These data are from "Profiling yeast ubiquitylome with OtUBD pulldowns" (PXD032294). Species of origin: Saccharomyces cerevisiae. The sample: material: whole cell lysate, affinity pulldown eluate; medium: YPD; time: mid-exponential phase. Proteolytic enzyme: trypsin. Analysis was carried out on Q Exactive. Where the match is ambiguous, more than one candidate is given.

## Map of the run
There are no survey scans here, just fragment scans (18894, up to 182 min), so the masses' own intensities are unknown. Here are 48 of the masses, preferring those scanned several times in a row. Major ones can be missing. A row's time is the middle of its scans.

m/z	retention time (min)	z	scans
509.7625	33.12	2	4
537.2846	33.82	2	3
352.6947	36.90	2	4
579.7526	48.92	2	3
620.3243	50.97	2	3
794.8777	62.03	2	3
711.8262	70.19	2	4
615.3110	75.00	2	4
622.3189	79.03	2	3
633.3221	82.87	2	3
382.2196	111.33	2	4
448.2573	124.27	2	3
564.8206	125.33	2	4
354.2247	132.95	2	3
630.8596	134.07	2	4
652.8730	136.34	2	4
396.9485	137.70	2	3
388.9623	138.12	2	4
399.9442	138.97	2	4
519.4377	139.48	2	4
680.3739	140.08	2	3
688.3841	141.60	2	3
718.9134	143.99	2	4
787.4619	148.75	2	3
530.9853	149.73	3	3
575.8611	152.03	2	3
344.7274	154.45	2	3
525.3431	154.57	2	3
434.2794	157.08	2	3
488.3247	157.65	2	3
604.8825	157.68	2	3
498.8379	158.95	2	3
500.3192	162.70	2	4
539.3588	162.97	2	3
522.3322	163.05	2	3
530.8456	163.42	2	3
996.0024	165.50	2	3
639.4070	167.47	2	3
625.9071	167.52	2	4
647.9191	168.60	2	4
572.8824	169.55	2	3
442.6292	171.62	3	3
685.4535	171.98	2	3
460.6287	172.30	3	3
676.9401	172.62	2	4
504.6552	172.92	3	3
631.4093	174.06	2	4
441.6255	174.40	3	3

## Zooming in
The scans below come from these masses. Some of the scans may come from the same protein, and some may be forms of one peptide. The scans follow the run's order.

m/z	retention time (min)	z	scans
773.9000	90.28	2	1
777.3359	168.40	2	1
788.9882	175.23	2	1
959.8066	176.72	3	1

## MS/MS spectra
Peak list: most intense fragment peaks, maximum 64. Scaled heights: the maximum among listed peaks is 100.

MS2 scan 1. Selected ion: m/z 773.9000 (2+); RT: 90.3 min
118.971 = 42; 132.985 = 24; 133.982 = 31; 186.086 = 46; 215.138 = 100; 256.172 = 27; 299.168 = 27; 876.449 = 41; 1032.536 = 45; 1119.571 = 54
Identified fragments: 1032.536 -> y9 | 186.086 -> b2 | 299.168 -> b3
Leading candidate: QGLNTLRAEVDAMK picked at isotope +1
Estimated confidence: very low, 20%
Other candidates: QGLN(deam)TLRAEVDAMK, very low, 5%
Source protein: Actin-regulating kinase PRK1 (PRK1, P40494), if the peptide is right

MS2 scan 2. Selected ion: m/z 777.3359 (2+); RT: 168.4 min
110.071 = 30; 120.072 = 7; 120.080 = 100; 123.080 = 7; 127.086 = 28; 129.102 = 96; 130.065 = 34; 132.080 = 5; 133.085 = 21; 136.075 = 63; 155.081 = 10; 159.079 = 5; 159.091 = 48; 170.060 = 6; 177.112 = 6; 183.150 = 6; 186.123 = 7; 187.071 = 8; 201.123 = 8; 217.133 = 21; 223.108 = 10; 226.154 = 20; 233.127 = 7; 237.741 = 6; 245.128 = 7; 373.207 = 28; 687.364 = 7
Identified fragments: no ion series assigned
Leading candidate: unidentified

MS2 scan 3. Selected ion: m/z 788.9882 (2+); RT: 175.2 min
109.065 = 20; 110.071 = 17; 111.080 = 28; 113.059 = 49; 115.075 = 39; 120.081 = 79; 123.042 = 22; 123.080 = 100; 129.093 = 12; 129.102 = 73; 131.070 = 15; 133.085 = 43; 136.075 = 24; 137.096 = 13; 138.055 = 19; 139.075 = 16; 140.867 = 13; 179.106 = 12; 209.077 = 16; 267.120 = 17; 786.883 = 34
Identified fragments: no ion series assigned
Leading candidate: no reliable match

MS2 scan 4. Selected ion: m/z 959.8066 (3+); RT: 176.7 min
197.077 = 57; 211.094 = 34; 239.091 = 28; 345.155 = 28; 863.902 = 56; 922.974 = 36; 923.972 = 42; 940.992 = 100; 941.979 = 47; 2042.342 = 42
Identified fragments: 923.972 -> y16²⁺
Leading candidate: EVLELTTN(deam)EIDVFELTSPFLDAHDK picked at isotope +1
Estimated confidence: very low, 20%
Other candidates: EVLELTTNEIDVFELTSPFLDAHDK picked at isotope +2, very low, 20%
Source protein: Phosphatidylinositol 4,5-bisphosphate 5-phosphatase INP51 (INP51, P40559), if the peptide is right

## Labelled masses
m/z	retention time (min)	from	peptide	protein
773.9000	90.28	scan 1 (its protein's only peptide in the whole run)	QGLNTLRAEVDAMK picked at isotope +1 (only a guess)	PRK1, if the peptide is right (rests on one peptide)
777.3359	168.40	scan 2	unknown	-
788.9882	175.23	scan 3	unknown	-
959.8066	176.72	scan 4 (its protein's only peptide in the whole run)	EVLELTTN(deam)EIDVFELTSPFLDAHDK picked at isotope +1 (only a guess)	INP51, if the peptide is right (rests on one peptide)